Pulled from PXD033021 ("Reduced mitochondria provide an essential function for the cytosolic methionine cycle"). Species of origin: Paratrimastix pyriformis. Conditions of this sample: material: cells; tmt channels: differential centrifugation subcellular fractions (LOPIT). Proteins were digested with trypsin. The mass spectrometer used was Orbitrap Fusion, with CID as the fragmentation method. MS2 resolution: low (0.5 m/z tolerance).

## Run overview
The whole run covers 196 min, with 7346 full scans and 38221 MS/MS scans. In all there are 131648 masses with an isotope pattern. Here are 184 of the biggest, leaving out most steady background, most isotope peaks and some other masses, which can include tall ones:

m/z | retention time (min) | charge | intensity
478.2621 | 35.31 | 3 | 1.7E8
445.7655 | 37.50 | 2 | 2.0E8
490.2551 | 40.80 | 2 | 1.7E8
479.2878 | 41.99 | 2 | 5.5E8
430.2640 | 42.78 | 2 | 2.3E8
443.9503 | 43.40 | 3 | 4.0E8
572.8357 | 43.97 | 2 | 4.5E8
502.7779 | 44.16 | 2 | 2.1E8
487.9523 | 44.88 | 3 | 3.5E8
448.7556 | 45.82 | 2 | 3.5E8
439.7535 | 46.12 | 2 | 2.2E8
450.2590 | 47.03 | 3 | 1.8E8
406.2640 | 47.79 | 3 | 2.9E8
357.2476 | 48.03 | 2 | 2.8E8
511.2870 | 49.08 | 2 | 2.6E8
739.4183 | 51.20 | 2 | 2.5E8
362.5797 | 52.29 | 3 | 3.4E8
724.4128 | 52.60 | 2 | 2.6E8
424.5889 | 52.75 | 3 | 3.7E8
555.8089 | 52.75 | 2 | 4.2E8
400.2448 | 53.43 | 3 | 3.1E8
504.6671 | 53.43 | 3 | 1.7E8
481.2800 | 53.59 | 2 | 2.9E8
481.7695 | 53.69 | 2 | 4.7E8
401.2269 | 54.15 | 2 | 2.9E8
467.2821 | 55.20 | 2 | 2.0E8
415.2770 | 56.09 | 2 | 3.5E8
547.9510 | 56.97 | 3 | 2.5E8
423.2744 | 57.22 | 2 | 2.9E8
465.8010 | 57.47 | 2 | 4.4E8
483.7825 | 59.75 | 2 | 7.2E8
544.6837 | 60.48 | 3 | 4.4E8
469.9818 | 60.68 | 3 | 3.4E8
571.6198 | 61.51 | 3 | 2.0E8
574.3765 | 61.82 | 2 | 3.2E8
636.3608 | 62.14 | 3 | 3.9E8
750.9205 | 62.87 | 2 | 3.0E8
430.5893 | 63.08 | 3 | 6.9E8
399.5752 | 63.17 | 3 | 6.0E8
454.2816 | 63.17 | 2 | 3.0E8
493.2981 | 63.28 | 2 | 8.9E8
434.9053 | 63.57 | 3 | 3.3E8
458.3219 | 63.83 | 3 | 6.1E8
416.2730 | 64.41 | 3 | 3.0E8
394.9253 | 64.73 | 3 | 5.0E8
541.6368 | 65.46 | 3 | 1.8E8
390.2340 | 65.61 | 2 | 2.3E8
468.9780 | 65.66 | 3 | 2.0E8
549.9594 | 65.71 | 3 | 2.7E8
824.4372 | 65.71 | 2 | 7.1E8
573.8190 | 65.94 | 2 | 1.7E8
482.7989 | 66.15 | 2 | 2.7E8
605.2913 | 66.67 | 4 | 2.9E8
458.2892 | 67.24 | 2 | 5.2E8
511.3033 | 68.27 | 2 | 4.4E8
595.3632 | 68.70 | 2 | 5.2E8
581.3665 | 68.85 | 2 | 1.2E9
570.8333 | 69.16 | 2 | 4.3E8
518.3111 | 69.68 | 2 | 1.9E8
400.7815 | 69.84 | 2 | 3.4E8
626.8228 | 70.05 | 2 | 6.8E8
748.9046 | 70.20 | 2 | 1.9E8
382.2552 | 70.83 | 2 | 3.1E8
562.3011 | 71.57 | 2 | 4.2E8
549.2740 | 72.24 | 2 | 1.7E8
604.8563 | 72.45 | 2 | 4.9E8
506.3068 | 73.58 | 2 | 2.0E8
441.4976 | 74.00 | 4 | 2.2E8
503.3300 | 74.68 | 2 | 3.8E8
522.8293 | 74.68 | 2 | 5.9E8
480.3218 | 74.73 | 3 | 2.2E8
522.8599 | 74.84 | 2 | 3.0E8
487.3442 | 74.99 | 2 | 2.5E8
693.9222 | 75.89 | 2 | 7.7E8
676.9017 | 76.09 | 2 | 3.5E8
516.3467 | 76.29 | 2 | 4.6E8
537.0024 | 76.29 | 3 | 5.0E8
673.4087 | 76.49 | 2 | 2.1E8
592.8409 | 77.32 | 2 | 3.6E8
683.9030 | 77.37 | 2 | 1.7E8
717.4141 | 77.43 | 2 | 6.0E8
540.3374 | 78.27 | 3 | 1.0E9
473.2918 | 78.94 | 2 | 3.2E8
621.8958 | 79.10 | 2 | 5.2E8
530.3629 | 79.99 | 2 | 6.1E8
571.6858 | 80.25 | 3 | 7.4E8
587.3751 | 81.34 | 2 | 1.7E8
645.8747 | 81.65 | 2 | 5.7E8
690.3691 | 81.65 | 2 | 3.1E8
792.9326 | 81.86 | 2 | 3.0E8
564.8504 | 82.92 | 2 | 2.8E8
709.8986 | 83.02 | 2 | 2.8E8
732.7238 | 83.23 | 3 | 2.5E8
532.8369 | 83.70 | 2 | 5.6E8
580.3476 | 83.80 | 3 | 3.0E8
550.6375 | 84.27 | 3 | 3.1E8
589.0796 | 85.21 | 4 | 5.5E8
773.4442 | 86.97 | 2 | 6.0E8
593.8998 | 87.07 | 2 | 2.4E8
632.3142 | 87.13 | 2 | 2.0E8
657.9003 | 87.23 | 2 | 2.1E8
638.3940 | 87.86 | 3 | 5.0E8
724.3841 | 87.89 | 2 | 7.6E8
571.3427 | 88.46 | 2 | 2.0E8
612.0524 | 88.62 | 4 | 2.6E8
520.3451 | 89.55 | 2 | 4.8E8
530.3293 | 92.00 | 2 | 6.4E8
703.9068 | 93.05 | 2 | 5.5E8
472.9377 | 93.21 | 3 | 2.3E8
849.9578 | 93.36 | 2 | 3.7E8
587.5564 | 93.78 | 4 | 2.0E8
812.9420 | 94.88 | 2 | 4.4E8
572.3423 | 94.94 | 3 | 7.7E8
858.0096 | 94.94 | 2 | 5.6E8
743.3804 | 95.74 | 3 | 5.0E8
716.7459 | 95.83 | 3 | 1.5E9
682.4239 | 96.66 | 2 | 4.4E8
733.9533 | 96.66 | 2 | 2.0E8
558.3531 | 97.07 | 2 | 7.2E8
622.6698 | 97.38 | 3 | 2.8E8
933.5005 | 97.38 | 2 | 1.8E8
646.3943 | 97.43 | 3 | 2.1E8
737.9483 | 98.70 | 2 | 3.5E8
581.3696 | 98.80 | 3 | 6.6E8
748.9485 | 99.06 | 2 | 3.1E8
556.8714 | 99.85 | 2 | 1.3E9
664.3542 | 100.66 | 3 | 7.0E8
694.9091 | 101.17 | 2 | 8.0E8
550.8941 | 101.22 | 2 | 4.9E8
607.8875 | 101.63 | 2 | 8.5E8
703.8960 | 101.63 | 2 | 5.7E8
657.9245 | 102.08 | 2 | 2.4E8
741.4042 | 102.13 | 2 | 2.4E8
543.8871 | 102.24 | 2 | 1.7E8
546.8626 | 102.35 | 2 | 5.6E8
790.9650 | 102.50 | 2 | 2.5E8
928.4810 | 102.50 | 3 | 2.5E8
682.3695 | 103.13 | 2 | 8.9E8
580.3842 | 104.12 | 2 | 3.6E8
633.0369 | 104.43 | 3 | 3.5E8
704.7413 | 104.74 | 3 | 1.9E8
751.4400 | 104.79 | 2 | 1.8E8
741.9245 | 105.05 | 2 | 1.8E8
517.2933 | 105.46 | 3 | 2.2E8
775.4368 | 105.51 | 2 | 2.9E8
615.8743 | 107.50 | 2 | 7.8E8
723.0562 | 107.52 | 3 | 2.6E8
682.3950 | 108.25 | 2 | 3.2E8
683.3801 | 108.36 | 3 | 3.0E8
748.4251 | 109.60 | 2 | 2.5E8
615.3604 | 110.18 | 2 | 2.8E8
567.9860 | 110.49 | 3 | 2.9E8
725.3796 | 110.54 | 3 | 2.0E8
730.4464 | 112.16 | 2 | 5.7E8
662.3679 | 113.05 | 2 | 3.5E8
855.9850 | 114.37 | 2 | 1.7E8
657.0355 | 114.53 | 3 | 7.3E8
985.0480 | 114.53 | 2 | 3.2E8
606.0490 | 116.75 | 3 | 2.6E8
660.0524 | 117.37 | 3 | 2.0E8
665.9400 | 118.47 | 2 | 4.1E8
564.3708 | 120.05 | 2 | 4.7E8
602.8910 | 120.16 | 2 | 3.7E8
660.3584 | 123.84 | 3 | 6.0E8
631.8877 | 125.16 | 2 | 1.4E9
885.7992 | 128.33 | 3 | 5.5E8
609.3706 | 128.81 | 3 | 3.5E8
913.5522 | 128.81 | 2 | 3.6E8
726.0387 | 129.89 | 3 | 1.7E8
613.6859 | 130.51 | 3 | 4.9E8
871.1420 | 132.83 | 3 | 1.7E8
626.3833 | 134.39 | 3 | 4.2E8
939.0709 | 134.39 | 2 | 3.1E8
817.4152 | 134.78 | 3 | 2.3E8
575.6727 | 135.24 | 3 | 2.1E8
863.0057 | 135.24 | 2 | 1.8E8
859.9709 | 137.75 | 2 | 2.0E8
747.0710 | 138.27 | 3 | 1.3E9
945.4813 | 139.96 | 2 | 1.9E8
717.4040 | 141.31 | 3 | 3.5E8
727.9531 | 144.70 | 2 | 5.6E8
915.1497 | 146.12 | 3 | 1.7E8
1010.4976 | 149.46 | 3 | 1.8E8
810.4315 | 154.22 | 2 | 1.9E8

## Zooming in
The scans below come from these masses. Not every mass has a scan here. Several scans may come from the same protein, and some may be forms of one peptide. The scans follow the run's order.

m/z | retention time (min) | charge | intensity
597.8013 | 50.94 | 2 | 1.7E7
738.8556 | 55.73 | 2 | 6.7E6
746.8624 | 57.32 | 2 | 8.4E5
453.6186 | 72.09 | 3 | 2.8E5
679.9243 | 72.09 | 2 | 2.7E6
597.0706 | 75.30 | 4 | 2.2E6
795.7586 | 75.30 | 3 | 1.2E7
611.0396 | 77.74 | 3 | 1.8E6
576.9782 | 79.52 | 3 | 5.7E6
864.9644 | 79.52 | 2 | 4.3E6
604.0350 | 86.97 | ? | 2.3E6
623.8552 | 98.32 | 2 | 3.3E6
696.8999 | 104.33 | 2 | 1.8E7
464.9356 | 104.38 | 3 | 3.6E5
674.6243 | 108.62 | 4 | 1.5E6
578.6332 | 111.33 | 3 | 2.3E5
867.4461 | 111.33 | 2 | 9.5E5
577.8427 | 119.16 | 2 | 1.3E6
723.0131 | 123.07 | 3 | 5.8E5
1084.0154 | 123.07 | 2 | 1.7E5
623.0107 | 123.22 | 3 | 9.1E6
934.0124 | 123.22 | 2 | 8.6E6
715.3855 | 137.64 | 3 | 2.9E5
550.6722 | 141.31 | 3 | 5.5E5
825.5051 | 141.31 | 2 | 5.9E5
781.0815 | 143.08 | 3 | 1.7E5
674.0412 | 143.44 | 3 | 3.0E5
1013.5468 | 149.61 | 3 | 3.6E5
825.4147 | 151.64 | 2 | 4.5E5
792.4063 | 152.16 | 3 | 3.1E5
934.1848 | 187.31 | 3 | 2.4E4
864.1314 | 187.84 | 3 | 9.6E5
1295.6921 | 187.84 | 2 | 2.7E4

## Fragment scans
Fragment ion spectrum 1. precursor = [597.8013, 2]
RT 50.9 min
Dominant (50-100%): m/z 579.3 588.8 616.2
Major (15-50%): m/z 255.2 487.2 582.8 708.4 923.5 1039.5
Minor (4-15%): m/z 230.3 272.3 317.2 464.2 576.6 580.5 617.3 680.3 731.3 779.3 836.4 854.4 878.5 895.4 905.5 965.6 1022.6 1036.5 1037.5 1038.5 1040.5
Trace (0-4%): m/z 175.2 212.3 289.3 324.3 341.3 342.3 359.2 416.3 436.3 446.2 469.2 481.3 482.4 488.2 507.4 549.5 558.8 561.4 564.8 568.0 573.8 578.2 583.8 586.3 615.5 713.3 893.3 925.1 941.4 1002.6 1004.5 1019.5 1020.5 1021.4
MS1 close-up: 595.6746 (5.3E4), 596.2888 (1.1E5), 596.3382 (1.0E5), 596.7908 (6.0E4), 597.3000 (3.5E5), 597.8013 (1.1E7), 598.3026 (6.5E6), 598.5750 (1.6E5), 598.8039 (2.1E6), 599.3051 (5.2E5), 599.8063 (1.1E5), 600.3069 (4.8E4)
Fragment assignments: 175.2 is y1, 272.3 is y2, 359.2 is y3, 416.3 is y4, 487.2 is y5, 616.2 is y6, 731.3 is y7, 878.5 is y8, 317.2 is b1, 464.2 is b2, 579.3 is b3, 708.4 is b4, 779.3 is b5, 836.4 is b6, 923.5 is b7, 1020.5 is b8, 255.2 is y2-NH3, 341.3 is y3-H2O, 469.2 is y5-H2O, 713.3 is y7-H2O, 446.2 is b2-H2O, 905.5 is b7-H2O, 1002.6 is b8-H2O, 289.3 is a1, 436.3 is a2, 680.3 is a4, 895.4 is a7, 588.8 is precursor-H2O(2+), 488.2 is y5 M+1, 580.5 is b3 M+1, 617.3 is y6 M+1, 1021.4 is b8 M+1
Putative peptide: (tmt)-SFDEAGSPR
Probability: 0.99
Source protein: COP9 signalosome complex subunit 2 (PAPYR_6561, A0ABQ8UHK6)

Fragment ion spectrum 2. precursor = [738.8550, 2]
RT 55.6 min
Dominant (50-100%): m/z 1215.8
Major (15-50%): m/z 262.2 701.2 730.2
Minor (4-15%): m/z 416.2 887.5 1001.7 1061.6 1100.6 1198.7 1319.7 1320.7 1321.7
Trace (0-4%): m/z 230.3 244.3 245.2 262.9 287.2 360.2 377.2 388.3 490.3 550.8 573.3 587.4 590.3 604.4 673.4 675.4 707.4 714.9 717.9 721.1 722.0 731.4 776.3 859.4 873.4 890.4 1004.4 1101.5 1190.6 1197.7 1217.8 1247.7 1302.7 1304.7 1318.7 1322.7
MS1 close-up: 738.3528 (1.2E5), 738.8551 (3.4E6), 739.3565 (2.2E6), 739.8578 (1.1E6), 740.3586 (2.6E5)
Fragment assignments: 262.2 is y2, 590.3 is y5, 776.3 is y6, 890.4 is y7, 1061.6 is y9, 416.2 is b2, 587.4 is b4, 701.2 is b5, 887.5 is b6, 1001.7 is b7, 1100.6 is b8, 1215.8 is b9, 1302.7 is b10, 1198.7 is b9-NH3, 388.3 is a2, 859.4 is a6, 730.2 is precursor-H2O(2+), 1101.5 is b8 M+1
Putative peptide: (tmt)-GEGNNWNVDSR
Probability: 0.99
Source protein: Protein transport protein SEC13 (PAPYR_3823, A0ABQ8ULM1)

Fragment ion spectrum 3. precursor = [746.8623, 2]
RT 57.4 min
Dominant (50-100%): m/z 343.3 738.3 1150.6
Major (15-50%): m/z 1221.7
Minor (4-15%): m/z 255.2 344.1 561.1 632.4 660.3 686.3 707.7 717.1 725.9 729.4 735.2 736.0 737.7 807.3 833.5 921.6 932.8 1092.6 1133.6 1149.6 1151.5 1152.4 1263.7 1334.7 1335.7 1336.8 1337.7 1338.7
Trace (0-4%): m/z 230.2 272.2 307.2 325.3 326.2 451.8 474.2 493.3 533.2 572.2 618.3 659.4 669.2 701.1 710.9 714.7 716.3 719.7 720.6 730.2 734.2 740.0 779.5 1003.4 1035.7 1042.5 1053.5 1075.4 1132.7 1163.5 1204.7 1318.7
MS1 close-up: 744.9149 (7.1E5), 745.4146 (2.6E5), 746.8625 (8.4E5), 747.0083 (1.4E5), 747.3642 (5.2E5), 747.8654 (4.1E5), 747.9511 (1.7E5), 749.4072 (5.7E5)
Fragment assignments: 272.2 is y2, 343.3 is y3, 686.3 is y6, 833.5 is y7, 1092.6 is y9, 1149.6 is y10, 561.1 is b3, 660.3 is b4, 807.3 is b5, 921.6 is b6, 1035.7 is b7, 1150.6 is b8, 1221.7 is b9, 1318.7 is b10, 255.2 is y2-NH3, 325.3 is y3-H2O, 326.2 is y3-NH3, 1133.6 is b8-NH3, 1204.7 is b9-NH3, 533.2 is a3, 632.4 is a4, 779.5 is a5, 738.3 is precursor-H2O(2+), 1151.5 is b8 M+1
Putative peptide: (tmt)-NGC(cam)VFNNDAPR
Probability: 0.99
Source protein: Uncharacterized protein (PAPYR_7843, A0ABQ8UC05)

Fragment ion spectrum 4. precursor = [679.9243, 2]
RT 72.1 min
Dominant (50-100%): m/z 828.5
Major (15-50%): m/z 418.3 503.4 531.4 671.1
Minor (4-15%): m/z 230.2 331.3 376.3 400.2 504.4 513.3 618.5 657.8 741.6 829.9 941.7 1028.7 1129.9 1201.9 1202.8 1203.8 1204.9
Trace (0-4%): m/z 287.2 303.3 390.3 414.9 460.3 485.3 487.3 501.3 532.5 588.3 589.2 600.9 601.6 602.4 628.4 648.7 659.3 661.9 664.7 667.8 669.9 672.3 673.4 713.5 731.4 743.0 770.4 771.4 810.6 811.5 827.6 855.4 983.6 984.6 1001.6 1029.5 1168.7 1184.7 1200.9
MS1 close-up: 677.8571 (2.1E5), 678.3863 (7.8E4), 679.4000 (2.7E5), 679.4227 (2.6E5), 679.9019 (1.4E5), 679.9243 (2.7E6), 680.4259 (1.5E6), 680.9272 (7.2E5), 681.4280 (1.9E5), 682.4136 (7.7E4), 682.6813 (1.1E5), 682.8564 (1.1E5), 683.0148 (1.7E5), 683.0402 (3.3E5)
Fragment assignments: 376.3 is y1, 504.4 is y2, 618.5 is y3, 731.4 is y4, 828.5 is y5, 941.7 is y6, 1028.7 is y7, 331.3 is b1, 418.3 is b2, 531.4 is b3, 741.6 is b5, 855.4 is b6, 983.6 is b7, 811.5 is y5-NH3, 400.2 is b2-H2O, 513.3 is b3-H2O, 303.3 is a1, 390.3 is a2, 503.4 is a3, 827.6 is a6, 671.1 is precursor-H2O(2+), 532.5 is b3 M+1, 984.6 is b7 M+1, 1029.5 is y7 M+1
Putative peptide: (tmt)-TSIPINQK(tmt)
Probability: 0.99
Source protein: Uncharacterized protein (PAPYR_4159, A0ABQ8UP12)

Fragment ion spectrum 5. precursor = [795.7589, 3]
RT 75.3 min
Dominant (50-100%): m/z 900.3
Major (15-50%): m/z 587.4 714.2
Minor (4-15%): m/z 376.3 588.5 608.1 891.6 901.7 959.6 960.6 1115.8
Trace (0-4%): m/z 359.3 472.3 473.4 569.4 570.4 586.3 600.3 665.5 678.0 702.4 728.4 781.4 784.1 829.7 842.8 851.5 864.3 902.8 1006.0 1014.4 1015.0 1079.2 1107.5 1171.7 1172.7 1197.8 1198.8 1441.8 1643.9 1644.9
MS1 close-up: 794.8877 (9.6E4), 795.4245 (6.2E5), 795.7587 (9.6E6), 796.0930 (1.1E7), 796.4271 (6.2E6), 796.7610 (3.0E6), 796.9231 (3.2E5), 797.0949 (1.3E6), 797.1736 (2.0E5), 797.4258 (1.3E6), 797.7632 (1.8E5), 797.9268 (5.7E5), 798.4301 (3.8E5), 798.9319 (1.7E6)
Fragment assignments: 376.3 is y1, 587.4 is y3, 959.6 is y7, 1014.4 is y16(2+), 600.3 is b3, 608.1 is b8(2+), 714.2 is b10(2+), 900.3 is b14(2+), 588.5 is y3 M+1
Putative peptide: (tmt)-ELQQGC(cam)LRPDGTVDPNK(tmt)
Probability: 0.99
Source protein: COP9 signalosome complex subunit 2 (PAPYR_6561, A0ABQ8UHK6)

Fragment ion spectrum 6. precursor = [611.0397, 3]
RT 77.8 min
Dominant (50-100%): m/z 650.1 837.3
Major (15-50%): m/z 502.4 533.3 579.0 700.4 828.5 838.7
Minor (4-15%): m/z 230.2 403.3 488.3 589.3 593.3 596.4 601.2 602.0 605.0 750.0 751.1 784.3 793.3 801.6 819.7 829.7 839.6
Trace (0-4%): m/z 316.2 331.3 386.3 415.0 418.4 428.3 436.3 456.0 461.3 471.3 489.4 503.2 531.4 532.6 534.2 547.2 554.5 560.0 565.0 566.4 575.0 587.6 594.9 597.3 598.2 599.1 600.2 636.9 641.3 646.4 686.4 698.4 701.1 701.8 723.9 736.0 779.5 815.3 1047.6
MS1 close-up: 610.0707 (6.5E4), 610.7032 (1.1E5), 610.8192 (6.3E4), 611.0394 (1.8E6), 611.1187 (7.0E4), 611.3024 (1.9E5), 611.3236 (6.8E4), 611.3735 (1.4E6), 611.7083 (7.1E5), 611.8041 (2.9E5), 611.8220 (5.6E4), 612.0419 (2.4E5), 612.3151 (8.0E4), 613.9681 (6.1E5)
Fragment assignments: 531.4 is y5, 828.5 is y8, 593.3 is y9(2+), 650.1 is y10(2+), 533.3 is b3, 646.4 is b4, 502.4 is b5(2+), 700.4 is b9(2+), 750.0 is b10(2+), 605.0 is precursor-H2O(3+), 534.2 is b3 M+1
Putative peptide: (tmt)-TSDLK(tmt)PTVVVSAR
Probability: 0.99
Source protein: Uncharacterized protein (PAPYR_4640, A0ABQ8UJE6)

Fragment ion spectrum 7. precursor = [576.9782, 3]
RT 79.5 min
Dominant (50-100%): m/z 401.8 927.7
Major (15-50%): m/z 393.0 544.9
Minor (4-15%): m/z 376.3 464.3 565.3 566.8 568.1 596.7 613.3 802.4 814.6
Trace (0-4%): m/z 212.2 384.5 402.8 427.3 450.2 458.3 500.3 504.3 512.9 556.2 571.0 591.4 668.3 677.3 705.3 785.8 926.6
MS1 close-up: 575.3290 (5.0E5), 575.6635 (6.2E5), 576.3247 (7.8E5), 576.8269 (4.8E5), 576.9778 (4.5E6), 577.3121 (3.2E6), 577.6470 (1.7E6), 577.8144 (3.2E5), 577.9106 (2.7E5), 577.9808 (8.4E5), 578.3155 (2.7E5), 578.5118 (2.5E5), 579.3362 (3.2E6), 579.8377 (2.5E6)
Fragment assignments: 376.3 is y1, 504.3 is y2, 591.4 is y3, 705.3 is y4, 802.4 is y5, 401.8 is y5(2+), 458.3 is y6(2+), 814.6 is b4, 927.7 is b5, 464.3 is b5(2+), 613.3 is b8(2+), 393.0 is b1 or y5-H2O(2+), 571.0 is precursor-H2O(3+)
Putative peptide: (tmt)-YYEEIPNSQK(tmt)
Probability: 0.99
Source protein: Coatomer subunit zeta (PAPYR_1761, A0ABQ8US36)

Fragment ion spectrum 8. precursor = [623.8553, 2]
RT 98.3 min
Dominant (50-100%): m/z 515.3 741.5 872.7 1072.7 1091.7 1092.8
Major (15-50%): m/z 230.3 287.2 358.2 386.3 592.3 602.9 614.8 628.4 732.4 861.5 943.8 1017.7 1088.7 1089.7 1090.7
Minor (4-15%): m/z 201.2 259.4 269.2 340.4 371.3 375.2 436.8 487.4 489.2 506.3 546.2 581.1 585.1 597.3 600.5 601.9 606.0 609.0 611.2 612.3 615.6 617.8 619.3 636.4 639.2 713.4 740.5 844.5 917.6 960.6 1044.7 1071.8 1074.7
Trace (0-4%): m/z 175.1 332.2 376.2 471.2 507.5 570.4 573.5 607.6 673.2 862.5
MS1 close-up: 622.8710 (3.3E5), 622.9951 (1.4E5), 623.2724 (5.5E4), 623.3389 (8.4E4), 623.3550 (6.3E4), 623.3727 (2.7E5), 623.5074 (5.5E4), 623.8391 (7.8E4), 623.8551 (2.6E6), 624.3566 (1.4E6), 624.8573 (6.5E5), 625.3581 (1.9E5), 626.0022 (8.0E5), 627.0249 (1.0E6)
Fragment assignments: 175.1 is y1, 375.2 is y3, 506.3 is y4, 619.3 is y5, 732.4 is y6, 861.5 is y7, 960.6 is y8, 287.2 is b1, 386.3 is b2, 515.3 is b3, 628.4 is b4, 741.5 is b5, 872.7 is b6, 943.8 is b7, 1072.7 is b8, 489.2 is y4-NH3, 259.4 is a1, 358.2 is a2, 487.4 is a3, 1044.7 is a8, 614.8 is precursor-H2O(2+), 862.5 is y7 M+1
Putative peptide: (tmt)-GVELLMAER
Probability: 0.99
Source protein: Tetratricopeptide TPR1 (PAPYR_3077, A0ABQ8UQU7)

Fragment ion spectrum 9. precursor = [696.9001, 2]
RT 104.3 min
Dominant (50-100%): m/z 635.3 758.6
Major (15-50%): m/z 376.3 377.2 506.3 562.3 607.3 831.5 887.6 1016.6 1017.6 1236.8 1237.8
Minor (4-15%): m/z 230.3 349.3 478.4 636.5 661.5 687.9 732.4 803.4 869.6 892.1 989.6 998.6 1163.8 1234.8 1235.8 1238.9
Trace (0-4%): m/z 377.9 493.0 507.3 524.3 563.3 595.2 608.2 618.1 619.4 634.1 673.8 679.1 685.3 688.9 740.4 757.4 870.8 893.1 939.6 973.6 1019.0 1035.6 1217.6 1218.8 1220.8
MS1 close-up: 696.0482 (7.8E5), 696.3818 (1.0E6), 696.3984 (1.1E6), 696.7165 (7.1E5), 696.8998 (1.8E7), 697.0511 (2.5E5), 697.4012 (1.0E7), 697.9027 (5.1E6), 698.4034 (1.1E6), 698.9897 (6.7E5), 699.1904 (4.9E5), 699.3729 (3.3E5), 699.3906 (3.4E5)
Fragment assignments: 376.3 is y1, 562.3 is y2, 661.5 is y3, 758.6 is y4, 887.6 is y5, 1016.6 is y6, 377.2 is b1, 506.3 is b2, 635.3 is b3, 732.4 is b4, 831.5 is b5, 869.6 is y5-H2O, 998.6 is y6-H2O, 349.3 is a1, 478.4 is a2, 607.3 is a3, 803.4 is a5, 989.6 is a6, 687.9 is precursor-H2O(2+), 507.3 is b2 M+1, 563.3 is y2 M+1
Putative peptide: (tmt)-FEEPVWK(tmt)
Probability: 0.99
Source protein: Protein transport protein SEC13 (PAPYR_3823, A0ABQ8ULM1)

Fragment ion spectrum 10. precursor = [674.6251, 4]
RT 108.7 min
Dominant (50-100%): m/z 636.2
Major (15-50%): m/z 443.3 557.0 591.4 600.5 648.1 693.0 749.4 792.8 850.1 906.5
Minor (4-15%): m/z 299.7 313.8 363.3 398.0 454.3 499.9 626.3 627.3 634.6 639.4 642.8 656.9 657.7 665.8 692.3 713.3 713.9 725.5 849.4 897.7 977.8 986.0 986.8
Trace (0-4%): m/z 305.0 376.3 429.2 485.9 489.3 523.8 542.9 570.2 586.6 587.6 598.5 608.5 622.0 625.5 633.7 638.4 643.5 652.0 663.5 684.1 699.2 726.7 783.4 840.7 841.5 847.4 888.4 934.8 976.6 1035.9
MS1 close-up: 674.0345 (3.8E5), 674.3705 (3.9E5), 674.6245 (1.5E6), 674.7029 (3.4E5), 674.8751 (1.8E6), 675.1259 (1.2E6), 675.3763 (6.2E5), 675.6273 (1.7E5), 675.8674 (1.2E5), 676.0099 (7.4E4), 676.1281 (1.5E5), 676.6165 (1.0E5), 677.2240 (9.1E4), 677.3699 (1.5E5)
Fragment assignments: 376.3 is y1, 636.2 is y9(2+), 692.3 is y10(2+), 749.4 is y11(2+), 792.8 is y12(2+), 849.4 is y13(2+), 906.5 is y14(2+), 986.0 is y15(2+), 489.3 is b3, 626.3 is b4, 313.8 is b4(2+), 725.5 is b5, 443.3 is b6(2+), 557.0 is b8(2+), 600.5 is b9(2+), 656.9 is b10(2+), 713.3 is b11(2+), 648.1 is b10-H2O(2+), 499.9 is b7(2+) or y11(3+), 627.3 is b4 M+1, 726.7 is b5 M+1
Putative peptide: (tmt)-DGSHVC(cam)LNSLLPGTWRPTVK(tmt)
Probability: 0.99
Source protein: Ubiquitin-conjugating enzyme e2 d e (PAPYR_8936, A0ABQ8UF62)

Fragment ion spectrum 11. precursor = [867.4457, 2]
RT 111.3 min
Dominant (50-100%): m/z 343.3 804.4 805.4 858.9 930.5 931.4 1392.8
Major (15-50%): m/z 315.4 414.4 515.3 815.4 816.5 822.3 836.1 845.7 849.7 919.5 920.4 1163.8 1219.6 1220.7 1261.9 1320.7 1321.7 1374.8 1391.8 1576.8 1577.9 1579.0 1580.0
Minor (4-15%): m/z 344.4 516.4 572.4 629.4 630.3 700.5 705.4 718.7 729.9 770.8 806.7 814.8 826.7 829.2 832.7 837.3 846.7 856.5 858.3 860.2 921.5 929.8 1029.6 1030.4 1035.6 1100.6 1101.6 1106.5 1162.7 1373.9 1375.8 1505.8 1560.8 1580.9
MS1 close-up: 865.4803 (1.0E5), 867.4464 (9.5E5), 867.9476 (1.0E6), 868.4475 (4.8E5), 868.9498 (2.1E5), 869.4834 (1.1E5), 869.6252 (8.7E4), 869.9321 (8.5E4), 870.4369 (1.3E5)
Fragment assignments: 705.4 is y5, 804.4 is y6, 919.5 is y7, 1162.7 is y10, 1219.6 is y11, 1320.7 is y12, 1391.8 is y13, 343.3 is b1, 414.4 is b2, 515.3 is b3, 572.4 is b4, 629.4 is b5, 700.5 is b6, 815.4 is b7, 930.5 is b8, 1029.6 is b9, 1100.6 is b10, 1373.9 is b12, 315.4 is a1, 516.4 is b3 M+1
Putative peptide: (tmt)-IATGGADDVAC(cam)IWR
Probability: 0.99
Source protein: Protein transport protein SEC13 (PAPYR_3823, A0ABQ8ULM1)

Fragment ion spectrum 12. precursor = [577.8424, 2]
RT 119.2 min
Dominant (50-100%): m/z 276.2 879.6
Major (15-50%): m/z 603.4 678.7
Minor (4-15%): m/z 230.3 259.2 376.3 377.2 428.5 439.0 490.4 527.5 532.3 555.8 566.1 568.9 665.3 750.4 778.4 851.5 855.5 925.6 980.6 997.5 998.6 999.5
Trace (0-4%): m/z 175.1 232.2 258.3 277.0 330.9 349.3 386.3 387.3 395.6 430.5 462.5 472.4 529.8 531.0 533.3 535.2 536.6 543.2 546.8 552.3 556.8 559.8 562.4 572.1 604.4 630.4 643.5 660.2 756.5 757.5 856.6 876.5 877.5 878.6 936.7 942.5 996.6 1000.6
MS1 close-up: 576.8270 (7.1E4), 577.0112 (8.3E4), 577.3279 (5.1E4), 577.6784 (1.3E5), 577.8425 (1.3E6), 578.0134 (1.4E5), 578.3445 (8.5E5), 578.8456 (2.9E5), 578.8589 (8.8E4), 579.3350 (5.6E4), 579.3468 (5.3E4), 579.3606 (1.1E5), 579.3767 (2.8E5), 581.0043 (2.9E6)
Fragment assignments: 175.1 is y1, 276.2 is y2, 552.3 is y4, 665.3 is y5, 778.4 is y6, 377.2 is b1, 490.4 is b2, 603.4 is b3, 750.4 is b4, 879.6 is b5, 980.6 is b6, 349.3 is a1, 851.5 is a5, 568.9 is precursor-H2O(2+), 604.4 is b3 M+1
Putative peptide: (tmt)-FIIFETR
Probability: 0.99
Source protein: Serine/threonine protein phosphatase 2A regulatory subunit B''beta (PAPYR_1160, A0ABQ8UUH0)

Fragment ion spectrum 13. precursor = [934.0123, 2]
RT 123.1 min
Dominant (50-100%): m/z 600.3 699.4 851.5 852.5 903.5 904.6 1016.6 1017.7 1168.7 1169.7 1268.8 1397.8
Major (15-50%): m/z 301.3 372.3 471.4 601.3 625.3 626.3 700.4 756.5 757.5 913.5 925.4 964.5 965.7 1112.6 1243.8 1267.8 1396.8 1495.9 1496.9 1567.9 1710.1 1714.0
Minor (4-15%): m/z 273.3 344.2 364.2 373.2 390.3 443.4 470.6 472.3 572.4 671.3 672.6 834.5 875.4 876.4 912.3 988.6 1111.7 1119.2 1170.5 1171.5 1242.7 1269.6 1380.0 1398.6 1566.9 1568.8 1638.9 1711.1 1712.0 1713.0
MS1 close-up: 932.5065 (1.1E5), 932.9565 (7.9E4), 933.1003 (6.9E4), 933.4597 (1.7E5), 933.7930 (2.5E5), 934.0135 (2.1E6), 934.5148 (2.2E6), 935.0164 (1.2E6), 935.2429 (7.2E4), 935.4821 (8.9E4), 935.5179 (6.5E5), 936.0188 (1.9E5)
Fragment assignments: 625.3 is y5, 851.5 is y7, 964.5 is y8, 1111.7 is y9, 1168.7 is y10, 1267.8 is y11, 1396.8 is y12, 1495.9 is y13, 1566.9 is y14, 301.3 is b1, 372.3 is b2, 471.4 is b3, 600.3 is b4, 699.4 is b5, 756.5 is b6, 903.5 is b7, 1016.6 is b8, 1242.7 is b10, 834.5 is y7-NH3, 273.3 is a1, 344.2 is a2, 443.4 is a3, 572.4 is a4, 671.3 is a5, 988.6 is a8, 925.4 is precursor-H2O(2+), 373.2 is b2 M+1, 472.3 is b3 M+1, 601.3 is b4 M+1, 626.3 is y5 M+1, 700.4 is b5 M+1, 757.5 is b6 M+1, 852.5 is y7 M+1
Putative peptide: (tmt)-AAVEVGFIPEYVSTR
Probability: 0.99
Source protein: GPR1/FUN34/yaaH family protein (PAPYR_6476, A0ABQ8UF80)

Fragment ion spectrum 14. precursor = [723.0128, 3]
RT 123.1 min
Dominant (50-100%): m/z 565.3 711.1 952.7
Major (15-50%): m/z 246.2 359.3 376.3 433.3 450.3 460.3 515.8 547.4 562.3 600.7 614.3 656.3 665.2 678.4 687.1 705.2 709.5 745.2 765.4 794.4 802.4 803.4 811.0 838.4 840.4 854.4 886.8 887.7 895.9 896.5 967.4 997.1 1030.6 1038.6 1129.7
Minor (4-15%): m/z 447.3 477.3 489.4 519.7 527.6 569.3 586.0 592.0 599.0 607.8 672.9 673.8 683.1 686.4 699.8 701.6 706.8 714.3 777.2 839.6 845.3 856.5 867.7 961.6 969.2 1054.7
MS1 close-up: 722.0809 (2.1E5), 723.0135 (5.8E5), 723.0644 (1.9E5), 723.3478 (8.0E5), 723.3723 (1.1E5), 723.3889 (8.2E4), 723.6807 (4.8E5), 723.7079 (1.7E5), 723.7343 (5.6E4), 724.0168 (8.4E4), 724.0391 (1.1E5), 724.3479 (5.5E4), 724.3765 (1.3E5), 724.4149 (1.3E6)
Fragment assignments: 246.2 is y2, 359.3 is y3, 460.3 is y4, 547.4 is y5, 678.4 is y6, 838.4 is y7, 967.4 is y8, 1038.6 is y9, 519.7 is y9(2+), 569.3 is y10(2+), 802.4 is b5, 1030.6 is b7, 1129.7 is b8, 565.3 is b8(2+), 600.7 is b9(2+), 811.0 is b12(2+), 854.4 is b13(2+), 961.6 is b15(2+), 997.1 is b16(2+), 895.9 is b14-H2O(2+), 952.7 is b15-H2O(2+)
Putative peptide: (tmt)-SPLC(cam)DPMVAEC(cam)MSTLAR
Probability: 0.99
Source protein: Uncharacterized protein (PAPYR_4159, A0ABQ8UP12)

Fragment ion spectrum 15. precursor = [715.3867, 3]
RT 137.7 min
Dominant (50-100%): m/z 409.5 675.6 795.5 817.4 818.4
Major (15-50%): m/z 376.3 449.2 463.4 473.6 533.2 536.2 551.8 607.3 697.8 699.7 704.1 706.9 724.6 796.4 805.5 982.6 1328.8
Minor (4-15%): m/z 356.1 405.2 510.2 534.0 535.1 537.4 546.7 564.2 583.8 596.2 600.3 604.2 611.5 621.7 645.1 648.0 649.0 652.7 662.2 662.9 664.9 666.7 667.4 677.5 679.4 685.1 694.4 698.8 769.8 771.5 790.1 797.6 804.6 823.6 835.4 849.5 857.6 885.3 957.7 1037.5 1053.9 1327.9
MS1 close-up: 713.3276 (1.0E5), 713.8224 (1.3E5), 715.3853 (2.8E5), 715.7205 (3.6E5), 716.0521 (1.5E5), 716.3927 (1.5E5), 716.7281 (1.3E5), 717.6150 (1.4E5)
Fragment assignments: 376.3 is y1, 536.2 is y2, 607.3 is y3, 817.4 is y5, 409.5 is y5(2+), 473.6 is y6(2+), 546.7 is y7(2+), 675.6 is y9(2+), 724.6 is b4, 795.5 is b5, 600.3 is b8(2+), 769.8 is b11(2+), 885.3 is b13(2+), 704.1 is b10-H2O(2+), 537.4 is y2 M+1, 796.4 is b5 M+1
Putative peptide: (tmt)-AFYIAPC(cam)FQPLAC(cam)K(tmt)
Probability: 0.99
Source protein: Uncharacterized protein (PAPYR_7843, A0ABQ8UC05)

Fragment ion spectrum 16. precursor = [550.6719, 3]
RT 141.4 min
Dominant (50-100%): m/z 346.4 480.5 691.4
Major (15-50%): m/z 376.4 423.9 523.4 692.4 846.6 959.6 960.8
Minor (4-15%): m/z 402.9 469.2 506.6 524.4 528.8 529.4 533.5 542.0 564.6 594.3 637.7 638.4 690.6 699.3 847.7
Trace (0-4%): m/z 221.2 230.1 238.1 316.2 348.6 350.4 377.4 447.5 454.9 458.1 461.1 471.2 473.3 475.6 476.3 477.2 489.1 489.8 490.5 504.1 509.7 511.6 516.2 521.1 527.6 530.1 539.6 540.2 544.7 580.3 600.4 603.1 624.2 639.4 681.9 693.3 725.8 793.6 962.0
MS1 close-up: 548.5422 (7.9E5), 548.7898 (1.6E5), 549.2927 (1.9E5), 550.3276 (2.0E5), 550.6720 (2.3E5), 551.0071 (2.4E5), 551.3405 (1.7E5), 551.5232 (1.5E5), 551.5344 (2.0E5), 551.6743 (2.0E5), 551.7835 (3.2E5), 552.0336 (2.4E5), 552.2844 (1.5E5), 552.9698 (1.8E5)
Fragment assignments: 376.4 is y1, 523.4 is y2, 594.3 is y3, 691.4 is y4, 346.4 is y4(2+), 402.9 is y5(2+), 600.4 is b3, 846.6 is b5, 423.9 is b5(2+), 959.6 is b6, 480.5 is b6(2+), 528.8 is b7(2+), 564.6 is b8(2+), 377.4 is y1 M+1, 692.4 is y4 M+1, 847.7 is b5 M+1, 960.8 is b6 M+1
Putative peptide: (tmt)-EIQVFLPAFK(tmt)
Probability: 0.99
Source protein: Uncharacterized protein (PAPYR_10728, A0ABQ8U5B0)

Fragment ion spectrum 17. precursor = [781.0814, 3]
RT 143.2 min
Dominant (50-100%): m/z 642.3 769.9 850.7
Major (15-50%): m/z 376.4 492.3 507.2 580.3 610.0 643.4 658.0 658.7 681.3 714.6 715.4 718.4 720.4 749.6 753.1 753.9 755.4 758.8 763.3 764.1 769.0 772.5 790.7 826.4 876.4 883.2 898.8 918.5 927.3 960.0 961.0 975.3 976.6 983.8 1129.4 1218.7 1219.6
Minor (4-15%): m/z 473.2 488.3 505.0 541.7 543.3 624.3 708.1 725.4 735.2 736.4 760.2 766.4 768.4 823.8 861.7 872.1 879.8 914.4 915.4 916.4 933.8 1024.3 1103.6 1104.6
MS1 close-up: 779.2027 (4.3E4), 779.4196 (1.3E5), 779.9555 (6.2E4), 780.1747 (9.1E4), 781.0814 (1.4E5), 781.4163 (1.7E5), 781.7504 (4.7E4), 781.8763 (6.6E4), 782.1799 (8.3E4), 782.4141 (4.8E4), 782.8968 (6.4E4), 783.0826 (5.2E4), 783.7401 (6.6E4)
Fragment assignments: 642.3 is y5, 755.4 is y6, 826.4 is y7, 769.0 is y14(2+), 543.3 is b3, 876.4 is b6, 1103.6 is b8, 610.0 is b9(2+), 658.7 is b10(2+), 758.8 is b12(2+), 850.7 is b14(2+), 624.3 is y5-H2O, 643.4 is y5 M+1
Putative peptide: (tmt)-EALDM(ox)AVQDPLSALPELQR
Probability: 0.99
Source protein: Tetratricopeptide TPR1 (PAPYR_3077, A0ABQ8UQU7)

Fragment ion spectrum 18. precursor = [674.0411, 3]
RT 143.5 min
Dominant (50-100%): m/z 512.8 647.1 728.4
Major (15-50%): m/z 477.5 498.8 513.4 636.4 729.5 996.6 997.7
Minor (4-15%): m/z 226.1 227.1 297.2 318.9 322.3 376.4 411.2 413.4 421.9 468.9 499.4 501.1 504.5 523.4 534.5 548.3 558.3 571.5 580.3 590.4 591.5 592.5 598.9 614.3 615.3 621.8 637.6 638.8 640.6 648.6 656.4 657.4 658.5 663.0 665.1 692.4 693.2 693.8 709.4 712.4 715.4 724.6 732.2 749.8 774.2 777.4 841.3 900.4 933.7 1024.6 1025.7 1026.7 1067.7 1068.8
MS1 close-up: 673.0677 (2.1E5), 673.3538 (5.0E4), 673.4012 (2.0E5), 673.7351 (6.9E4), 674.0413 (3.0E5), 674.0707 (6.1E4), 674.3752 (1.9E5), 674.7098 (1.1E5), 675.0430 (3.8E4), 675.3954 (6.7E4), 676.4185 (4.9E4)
Fragment assignments: 411.2 is y4, 558.3 is y5, 996.6 is y9, 498.8 is y9(2+), 1067.7 is y10, 534.5 is y10(2+), 647.1 is y12(2+), 614.3 is b4, 728.4 is b5, 477.5 is b7(2+), 1024.6 is b8, 512.8 is b8(2+), 732.2 is b12(2+), 841.3 is b14(2+), 322.3 is y3-H2O, 729.5 is b5 M+1, 1025.7 is b8 M+1, 1068.8 is y10 M+1
Putative peptide: (tmt)-AAEINPQAPEVLFALAH
Probability: 0.99
Source protein: Tetratricopeptide TPR1 (PAPYR_3077, A0ABQ8UQU7)

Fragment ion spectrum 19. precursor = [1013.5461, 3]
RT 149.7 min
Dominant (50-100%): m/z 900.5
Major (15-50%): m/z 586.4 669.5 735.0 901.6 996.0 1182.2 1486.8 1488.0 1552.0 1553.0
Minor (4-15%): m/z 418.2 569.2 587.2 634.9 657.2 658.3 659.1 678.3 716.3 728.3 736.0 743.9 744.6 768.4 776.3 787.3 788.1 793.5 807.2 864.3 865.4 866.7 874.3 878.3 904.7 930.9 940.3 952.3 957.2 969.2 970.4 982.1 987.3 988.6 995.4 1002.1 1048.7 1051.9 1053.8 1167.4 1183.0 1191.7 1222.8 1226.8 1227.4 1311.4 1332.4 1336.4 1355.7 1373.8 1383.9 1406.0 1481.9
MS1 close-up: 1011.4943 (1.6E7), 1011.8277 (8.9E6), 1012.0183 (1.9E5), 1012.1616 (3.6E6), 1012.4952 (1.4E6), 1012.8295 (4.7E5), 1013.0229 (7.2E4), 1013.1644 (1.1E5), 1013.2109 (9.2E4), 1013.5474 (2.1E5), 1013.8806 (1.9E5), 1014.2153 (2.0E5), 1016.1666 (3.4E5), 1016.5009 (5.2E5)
Fragment assignments: 418.2 is y4, 586.4 is y6, 657.2 is y7, 1383.9 is y15, 1552.0 is y17, 716.3 is b5, 787.3 is b6, 900.5 is b7, 1373.8 is b12, 1486.8 is b13, 1048.7 is b20(2+), 1226.8 is b24(2+), 1355.7 is b12-H2O, 1182.2 is b23-H2O(2+), 658.3 is y7 M+1, 901.6 is b7 M+1, 1488.0 is b13 M+1
Putative peptide: (tmt)-NEATAAIPTSTSLPAPTTAALTAAPALSAQ at M+1
Probability: 0.90
Source protein: GPR1/FUN34/yaaH family protein (PAPYR_6476, A0ABQ8UF80)

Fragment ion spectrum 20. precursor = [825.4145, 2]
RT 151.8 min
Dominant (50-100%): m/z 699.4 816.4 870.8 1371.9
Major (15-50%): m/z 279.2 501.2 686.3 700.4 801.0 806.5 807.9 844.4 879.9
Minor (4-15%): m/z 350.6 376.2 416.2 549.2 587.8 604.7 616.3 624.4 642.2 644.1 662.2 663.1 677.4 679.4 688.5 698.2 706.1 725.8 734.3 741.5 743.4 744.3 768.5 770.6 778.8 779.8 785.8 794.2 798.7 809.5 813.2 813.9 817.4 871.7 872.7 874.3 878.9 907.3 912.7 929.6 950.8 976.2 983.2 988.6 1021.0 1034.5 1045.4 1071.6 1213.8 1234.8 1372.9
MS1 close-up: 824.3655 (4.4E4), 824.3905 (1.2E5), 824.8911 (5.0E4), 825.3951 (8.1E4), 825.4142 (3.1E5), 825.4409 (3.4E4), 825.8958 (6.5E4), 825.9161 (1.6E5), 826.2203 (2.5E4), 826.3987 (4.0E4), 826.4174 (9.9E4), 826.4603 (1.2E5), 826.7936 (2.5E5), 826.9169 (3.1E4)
Fragment assignments: 279.2 is y2, 662.2 is y7, 907.3 is y9, 416.2 is b1, 743.4 is b4, 874.3 is b5, 1045.4 is b7, 1213.8 is b9, 1371.9 is b11, 616.3 is a3, 816.4 is precursor-H2O(2+), 1372.9 is b11 M+1
Putative peptide: (tmt)-WDIVMNGPAGTPY
Probability: 0.99
Source protein: Ubiquitin-conjugating enzyme e2 d e (PAPYR_8936, A0ABQ8UF62)

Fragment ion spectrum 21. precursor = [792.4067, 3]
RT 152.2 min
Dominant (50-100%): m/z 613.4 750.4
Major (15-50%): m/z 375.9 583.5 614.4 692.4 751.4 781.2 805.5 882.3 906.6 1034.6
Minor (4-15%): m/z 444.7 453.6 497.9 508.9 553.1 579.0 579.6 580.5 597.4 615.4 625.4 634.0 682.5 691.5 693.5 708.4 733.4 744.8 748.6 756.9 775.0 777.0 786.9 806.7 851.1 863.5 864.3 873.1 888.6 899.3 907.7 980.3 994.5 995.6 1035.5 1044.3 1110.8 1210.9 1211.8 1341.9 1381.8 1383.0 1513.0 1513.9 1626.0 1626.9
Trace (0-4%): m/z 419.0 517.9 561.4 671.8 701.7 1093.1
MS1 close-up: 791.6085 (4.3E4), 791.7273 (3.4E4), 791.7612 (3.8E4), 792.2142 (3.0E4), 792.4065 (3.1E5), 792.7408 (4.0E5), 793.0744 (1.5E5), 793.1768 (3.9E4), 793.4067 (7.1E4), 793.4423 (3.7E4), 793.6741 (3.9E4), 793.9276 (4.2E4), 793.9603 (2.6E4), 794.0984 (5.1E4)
Fragment assignments: 613.4 is y6, 750.4 is y7, 375.9 is y7(2+), 863.5 is y8, 994.5 is y9, 497.9 is y9(2+), 671.8 is y12(2+), 692.4 is b4, 805.5 is b5, 906.6 is b6, 1034.6 is b7, 583.5 is b8(2+), 634.0 is b9(2+), 1381.8 is b10, 691.5 is b10(2+), 756.9 is b11(2+), 1626.0 is b12, 882.3 is b13(2+), 980.3 is b15(2+), 1044.3 is b16(2+), 733.4 is y7-NH3, 777.0 is y14-H2O(2+), 561.4 is b3-H2O, 888.6 is b6-H2O, 682.5 is b10-H2O(2+), 873.1 is b13-H2O(2+), 614.4 is y6 M+1, 693.5 is b4 M+1, 751.4 is y7 M+1, 907.7 is b6 M+1, 1035.5 is b7 M+1
Putative peptide: (tmt)-FSDILTQMTDMIHPVQGGR
Probability: 0.99
Source protein: Serine/threonine protein phosphatase 2A regulatory subunit B''beta (PAPYR_1160, A0ABQ8UUH0)

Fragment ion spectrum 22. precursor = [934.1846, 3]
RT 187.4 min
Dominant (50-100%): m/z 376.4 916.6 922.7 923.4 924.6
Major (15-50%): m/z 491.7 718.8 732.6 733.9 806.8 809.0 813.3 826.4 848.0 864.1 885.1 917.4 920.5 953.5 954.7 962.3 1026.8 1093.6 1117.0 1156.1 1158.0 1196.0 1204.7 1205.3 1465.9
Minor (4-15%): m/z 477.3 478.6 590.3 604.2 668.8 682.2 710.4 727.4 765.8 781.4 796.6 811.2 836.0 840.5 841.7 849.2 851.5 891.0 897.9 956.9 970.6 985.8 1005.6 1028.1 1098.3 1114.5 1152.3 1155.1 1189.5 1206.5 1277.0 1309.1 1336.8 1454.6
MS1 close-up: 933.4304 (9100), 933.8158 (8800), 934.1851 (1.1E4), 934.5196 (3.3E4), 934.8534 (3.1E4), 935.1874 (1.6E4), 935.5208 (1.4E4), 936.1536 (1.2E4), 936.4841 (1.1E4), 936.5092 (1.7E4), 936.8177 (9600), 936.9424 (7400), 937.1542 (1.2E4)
Fragment assignments: 376.4 is y1, 732.6 is y4, 811.2 is y12(2+), 1465.9 is b12, 970.6 is b16(2+), 1156.1 is b19(2+)
Putative peptide: (tmt)-LVNPDDPISDGIFLLTEQIN(deam)K(tmt)
Probability: 0.80
Source protein: Phosphatase PAP2 family protein (PAPYR_1976, A0ABQ8UQH2), if the peptide is right

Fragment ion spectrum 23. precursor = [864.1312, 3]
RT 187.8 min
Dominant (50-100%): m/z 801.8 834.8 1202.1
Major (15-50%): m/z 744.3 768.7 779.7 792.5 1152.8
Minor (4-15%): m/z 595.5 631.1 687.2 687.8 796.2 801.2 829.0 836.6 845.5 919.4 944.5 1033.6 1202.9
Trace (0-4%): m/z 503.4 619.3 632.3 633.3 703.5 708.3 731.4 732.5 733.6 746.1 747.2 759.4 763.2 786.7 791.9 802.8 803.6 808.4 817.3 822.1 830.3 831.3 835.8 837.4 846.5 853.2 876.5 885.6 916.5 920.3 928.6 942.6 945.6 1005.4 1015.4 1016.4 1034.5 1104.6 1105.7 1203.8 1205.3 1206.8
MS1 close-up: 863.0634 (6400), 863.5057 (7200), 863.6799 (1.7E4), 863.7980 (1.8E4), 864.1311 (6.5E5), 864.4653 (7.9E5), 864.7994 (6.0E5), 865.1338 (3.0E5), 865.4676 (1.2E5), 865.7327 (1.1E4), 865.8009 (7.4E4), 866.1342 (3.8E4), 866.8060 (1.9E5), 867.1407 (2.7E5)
Fragment assignments: 919.4 is y9, 1033.6 is y10, 631.1 is b10(2+), 687.8 is b11(2+), 744.3 is b12(2+), 779.7 is b13(2+), 836.6 is b14(2+), 920.3 is y9 M+1, 1034.5 is y10 M+1
Putative peptide: (tmt)-MTTVVDELAALLANPNPDHAVVA
Probability: 0.90
Source protein: Ubiquitin-conjugating enzyme e2 d e (PAPYR_8936, A0ABQ8UF62)

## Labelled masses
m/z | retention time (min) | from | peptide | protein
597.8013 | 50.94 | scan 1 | (tmt)-SFDEAGSPR | COP9 signalosome complex subunit 2 (A0ABQ8UHK6)
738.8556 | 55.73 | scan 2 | (tmt)-GEGNNWNVDSR | Protein transport protein SEC13 (A0ABQ8ULM1)
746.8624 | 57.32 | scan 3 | (tmt)-NGC(cam)VFNNDAPR | Uncharacterized protein (A0ABQ8UC05)
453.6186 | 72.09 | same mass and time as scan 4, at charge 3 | (tmt)-TSIPINQK(tmt) | Uncharacterized protein (A0ABQ8UP12)
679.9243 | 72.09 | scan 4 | (tmt)-TSIPINQK(tmt) | Uncharacterized protein (A0ABQ8UP12)
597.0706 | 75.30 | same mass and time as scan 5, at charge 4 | (tmt)-ELQQGC(cam)LRPDGTVDPNK(tmt) | COP9 signalosome complex subunit 2 (A0ABQ8UHK6)
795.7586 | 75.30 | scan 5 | (tmt)-ELQQGC(cam)LRPDGTVDPNK(tmt) | COP9 signalosome complex subunit 2 (A0ABQ8UHK6)
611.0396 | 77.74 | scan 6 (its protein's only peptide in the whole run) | (tmt)-TSDLK(tmt)PTVVVSAR | Uncharacterized protein (A0ABQ8UJE6) (rests on one peptide)
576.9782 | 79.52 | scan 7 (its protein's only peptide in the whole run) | (tmt)-YYEEIPNSQK(tmt) | Coatomer subunit zeta (A0ABQ8US36) (rests on one peptide)
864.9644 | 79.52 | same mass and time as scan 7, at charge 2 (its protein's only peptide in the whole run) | (tmt)-YYEEIPNSQK(tmt) | Coatomer subunit zeta (A0ABQ8US36) (rests on one peptide)
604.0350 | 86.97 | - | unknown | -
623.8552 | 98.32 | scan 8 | (tmt)-GVELLMAER | Tetratricopeptide TPR1 (A0ABQ8UQU7)
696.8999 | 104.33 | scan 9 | (tmt)-FEEPVWK(tmt) | Protein transport protein SEC13 (A0ABQ8ULM1)
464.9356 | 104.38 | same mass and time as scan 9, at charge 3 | (tmt)-FEEPVWK(tmt) | Protein transport protein SEC13 (A0ABQ8ULM1)
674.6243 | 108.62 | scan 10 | (tmt)-DGSHVC(cam)LNSLLPGTWRPTVK(tmt) | Ubiquitin-conjugating enzyme e2 d e (A0ABQ8UF62)
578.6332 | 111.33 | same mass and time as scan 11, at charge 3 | (tmt)-IATGGADDVAC(cam)IWR | Protein transport protein SEC13 (A0ABQ8ULM1)
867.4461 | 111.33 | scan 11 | (tmt)-IATGGADDVAC(cam)IWR | Protein transport protein SEC13 (A0ABQ8ULM1)
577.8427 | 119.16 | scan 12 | (tmt)-FIIFETR | Serine/threonine protein phosphatase 2A regulatory subunit B''beta (A0ABQ8UUH0)
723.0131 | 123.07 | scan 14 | (tmt)-SPLC(cam)DPMVAEC(cam)MSTLAR | Uncharacterized protein (A0ABQ8UP12)
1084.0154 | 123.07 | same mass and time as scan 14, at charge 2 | (tmt)-SPLC(cam)DPMVAEC(cam)MSTLAR | Uncharacterized protein (A0ABQ8UP12)
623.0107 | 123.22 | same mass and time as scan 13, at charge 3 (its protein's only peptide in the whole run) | (tmt)-AAVEVGFIPEYVSTR | GPR1/FUN34/yaaH family protein (A0ABQ8UF80) (rests on one peptide)
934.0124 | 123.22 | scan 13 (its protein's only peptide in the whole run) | (tmt)-AAVEVGFIPEYVSTR | GPR1/FUN34/yaaH family protein (A0ABQ8UF80) (rests on one peptide)
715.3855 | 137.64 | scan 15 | (tmt)-AFYIAPC(cam)FQPLAC(cam)K(tmt) | Uncharacterized protein (A0ABQ8UC05)
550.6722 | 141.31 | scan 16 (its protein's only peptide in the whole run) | (tmt)-EIQVFLPAFK(tmt) | Uncharacterized protein (A0ABQ8U5B0) (rests on one peptide)
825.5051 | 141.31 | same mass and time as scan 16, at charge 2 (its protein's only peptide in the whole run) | (tmt)-EIQVFLPAFK(tmt) | Uncharacterized protein (A0ABQ8U5B0) (rests on one peptide)
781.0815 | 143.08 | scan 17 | (tmt)-EALDM(ox)AVQDPLSALPELQR | Tetratricopeptide TPR1 (A0ABQ8UQU7)
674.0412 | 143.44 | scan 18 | (tmt)-AAEINPQAPEVLFALAH | Tetratricopeptide TPR1 (A0ABQ8UQU7)
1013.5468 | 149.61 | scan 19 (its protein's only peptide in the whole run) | (tmt)-NEATAAIPTSTSLPAPTTAALTAAPALSAQ at M+1 | GPR1/FUN34/yaaH family protein (A0ABQ8UF80) (rests on one peptide)
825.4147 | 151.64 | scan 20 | (tmt)-WDIVMNGPAGTPY | Ubiquitin-conjugating enzyme e2 d e (A0ABQ8UF62)
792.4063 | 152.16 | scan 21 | (tmt)-FSDILTQMTDMIHPVQGGR | Serine/threonine protein phosphatase 2A regulatory subunit B''beta (A0ABQ8UUH0)
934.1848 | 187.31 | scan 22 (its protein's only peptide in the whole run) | (tmt)-LVNPDDPISDGIFLLTEQIN(deam)K(tmt) (uncertain) | Phosphatase PAP2 family protein (A0ABQ8UQH2), if the peptide is right (rests on one peptide)
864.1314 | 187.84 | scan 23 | (tmt)-MTTVVDELAALLANPNPDHAVVA | Ubiquitin-conjugating enzyme e2 d e (A0ABQ8UF62)
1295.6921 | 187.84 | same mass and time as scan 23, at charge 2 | (tmt)-MTTVVDELAALLANPNPDHAVVA | Ubiquitin-conjugating enzyme e2 d e (A0ABQ8UF62)

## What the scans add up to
- Scans 1 and 5: 2 peptides of COP9 signalosome complex subunit 2 (PAPYR_6561, A0ABQ8UHK6). These scans cover residues 329-345 and 419-427 of its 600 residues.
- Scans 2, 9 and 11: 3 peptides of Protein transport protein SEC13 (PAPYR_3823, A0ABQ8ULM1). These scans cover residues 200-210, 245-258 and 321-327 of its 368 residues.
- Scans 3 and 15: 2 peptides of Uncharacterized protein (PAPYR_7843, A0ABQ8UC05). These scans cover residues 9-19 and 131-144 of its 179 residues.
- Scans 4 and 14: 2 peptides of Uncharacterized protein (PAPYR_4159, A0ABQ8UP12). These scans cover residues 437-453 and 659-666 of its 762 residues.
- Scans 8, 17 and 18: 3 peptides of Tetratricopeptide TPR1 (PAPYR_3077, A0ABQ8UQU7). These scans cover residues 28-46, 111-119 and 170-186 of its 394 residues.
- Scans 10, 20 and 23: 3 peptides of Ubiquitin-conjugating enzyme e2 d e (PAPYR_8936, A0ABQ8UF62). These scans cover residues 35-47 and 83-125 of its 151 residues.
- Scans 12 and 21: 2 peptides of Serine/threonine protein phosphatase 2A regulatory subunit B''beta (PAPYR_1160, A0ABQ8UUH0). These scans cover residues 153-171 and 196-202 of its 258 residues.
- Scans 13 and 19: 2 peptides of GPR1/FUN34/yaaH family protein (PAPYR_6476, A0ABQ8UF80). These scans cover residues 212-226 and 245-274 of its 274 residues.